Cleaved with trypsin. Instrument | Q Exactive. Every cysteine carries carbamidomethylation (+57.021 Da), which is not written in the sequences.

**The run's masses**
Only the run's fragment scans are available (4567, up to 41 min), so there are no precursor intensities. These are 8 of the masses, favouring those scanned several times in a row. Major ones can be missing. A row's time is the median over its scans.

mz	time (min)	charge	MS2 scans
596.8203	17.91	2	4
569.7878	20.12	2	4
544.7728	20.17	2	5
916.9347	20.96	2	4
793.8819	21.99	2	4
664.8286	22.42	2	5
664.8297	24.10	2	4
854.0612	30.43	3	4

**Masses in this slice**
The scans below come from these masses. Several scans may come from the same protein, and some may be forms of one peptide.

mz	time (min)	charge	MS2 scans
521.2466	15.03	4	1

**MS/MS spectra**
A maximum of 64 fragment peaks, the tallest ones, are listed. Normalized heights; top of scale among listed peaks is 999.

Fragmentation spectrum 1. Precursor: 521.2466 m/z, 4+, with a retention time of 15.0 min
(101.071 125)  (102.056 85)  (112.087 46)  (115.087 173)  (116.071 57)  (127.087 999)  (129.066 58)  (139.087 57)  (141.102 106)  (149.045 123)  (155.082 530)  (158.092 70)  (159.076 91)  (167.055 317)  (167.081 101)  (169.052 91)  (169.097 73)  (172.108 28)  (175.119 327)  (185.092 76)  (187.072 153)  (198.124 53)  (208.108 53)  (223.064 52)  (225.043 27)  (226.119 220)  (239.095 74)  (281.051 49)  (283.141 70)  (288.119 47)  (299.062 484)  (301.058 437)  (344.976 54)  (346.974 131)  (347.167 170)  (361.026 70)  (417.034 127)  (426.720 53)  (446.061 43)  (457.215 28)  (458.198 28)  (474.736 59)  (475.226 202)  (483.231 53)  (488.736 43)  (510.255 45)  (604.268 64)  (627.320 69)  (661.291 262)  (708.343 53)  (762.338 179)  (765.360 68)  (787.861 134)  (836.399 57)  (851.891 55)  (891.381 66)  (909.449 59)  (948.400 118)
Likeliest peptide: GPSGPQGPRGDKGETGEQGDR (90%)
Labelled peaks:
| m/z | ion |
|---|---|
| 101.07 | imm. Q |
| 102.06 | imm. E |
| 112.09 | imm. R-17 |
| 127.09 | a2 |
| 155.08 | b2 |
| 158.09 | y1-17 |
| 159.08 | internal TG |
| 167.08 | internal PS-18 |
| 175.12 | y1 |
| 185.09 | internal PS |
| 187.07 | internal GE |
| 198.12 | internal PQ-28 |
| 226.12 | internal PQ |
| 283.14 | internal GPQ |
| 288.12 | internal GET |
| 347.17 | y3 |
| 457.22 | y4-18 |
| 458.20 | y4-17 |
| 475.23 | y4 |
| 604.27 | y5 |
| 661.29 | y6 |
| 762.34 | y7 |
| 891.38 | y8 |
| 948.40 | y9 |

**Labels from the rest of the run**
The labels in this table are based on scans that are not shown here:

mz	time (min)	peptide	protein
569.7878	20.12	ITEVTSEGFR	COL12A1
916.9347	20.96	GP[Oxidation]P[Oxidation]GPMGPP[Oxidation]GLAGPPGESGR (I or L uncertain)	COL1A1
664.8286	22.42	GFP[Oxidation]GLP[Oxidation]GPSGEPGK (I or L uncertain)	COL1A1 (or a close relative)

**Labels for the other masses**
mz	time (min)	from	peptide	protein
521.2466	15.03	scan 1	GPSGPQGPRGDKGETGEQGDR	-
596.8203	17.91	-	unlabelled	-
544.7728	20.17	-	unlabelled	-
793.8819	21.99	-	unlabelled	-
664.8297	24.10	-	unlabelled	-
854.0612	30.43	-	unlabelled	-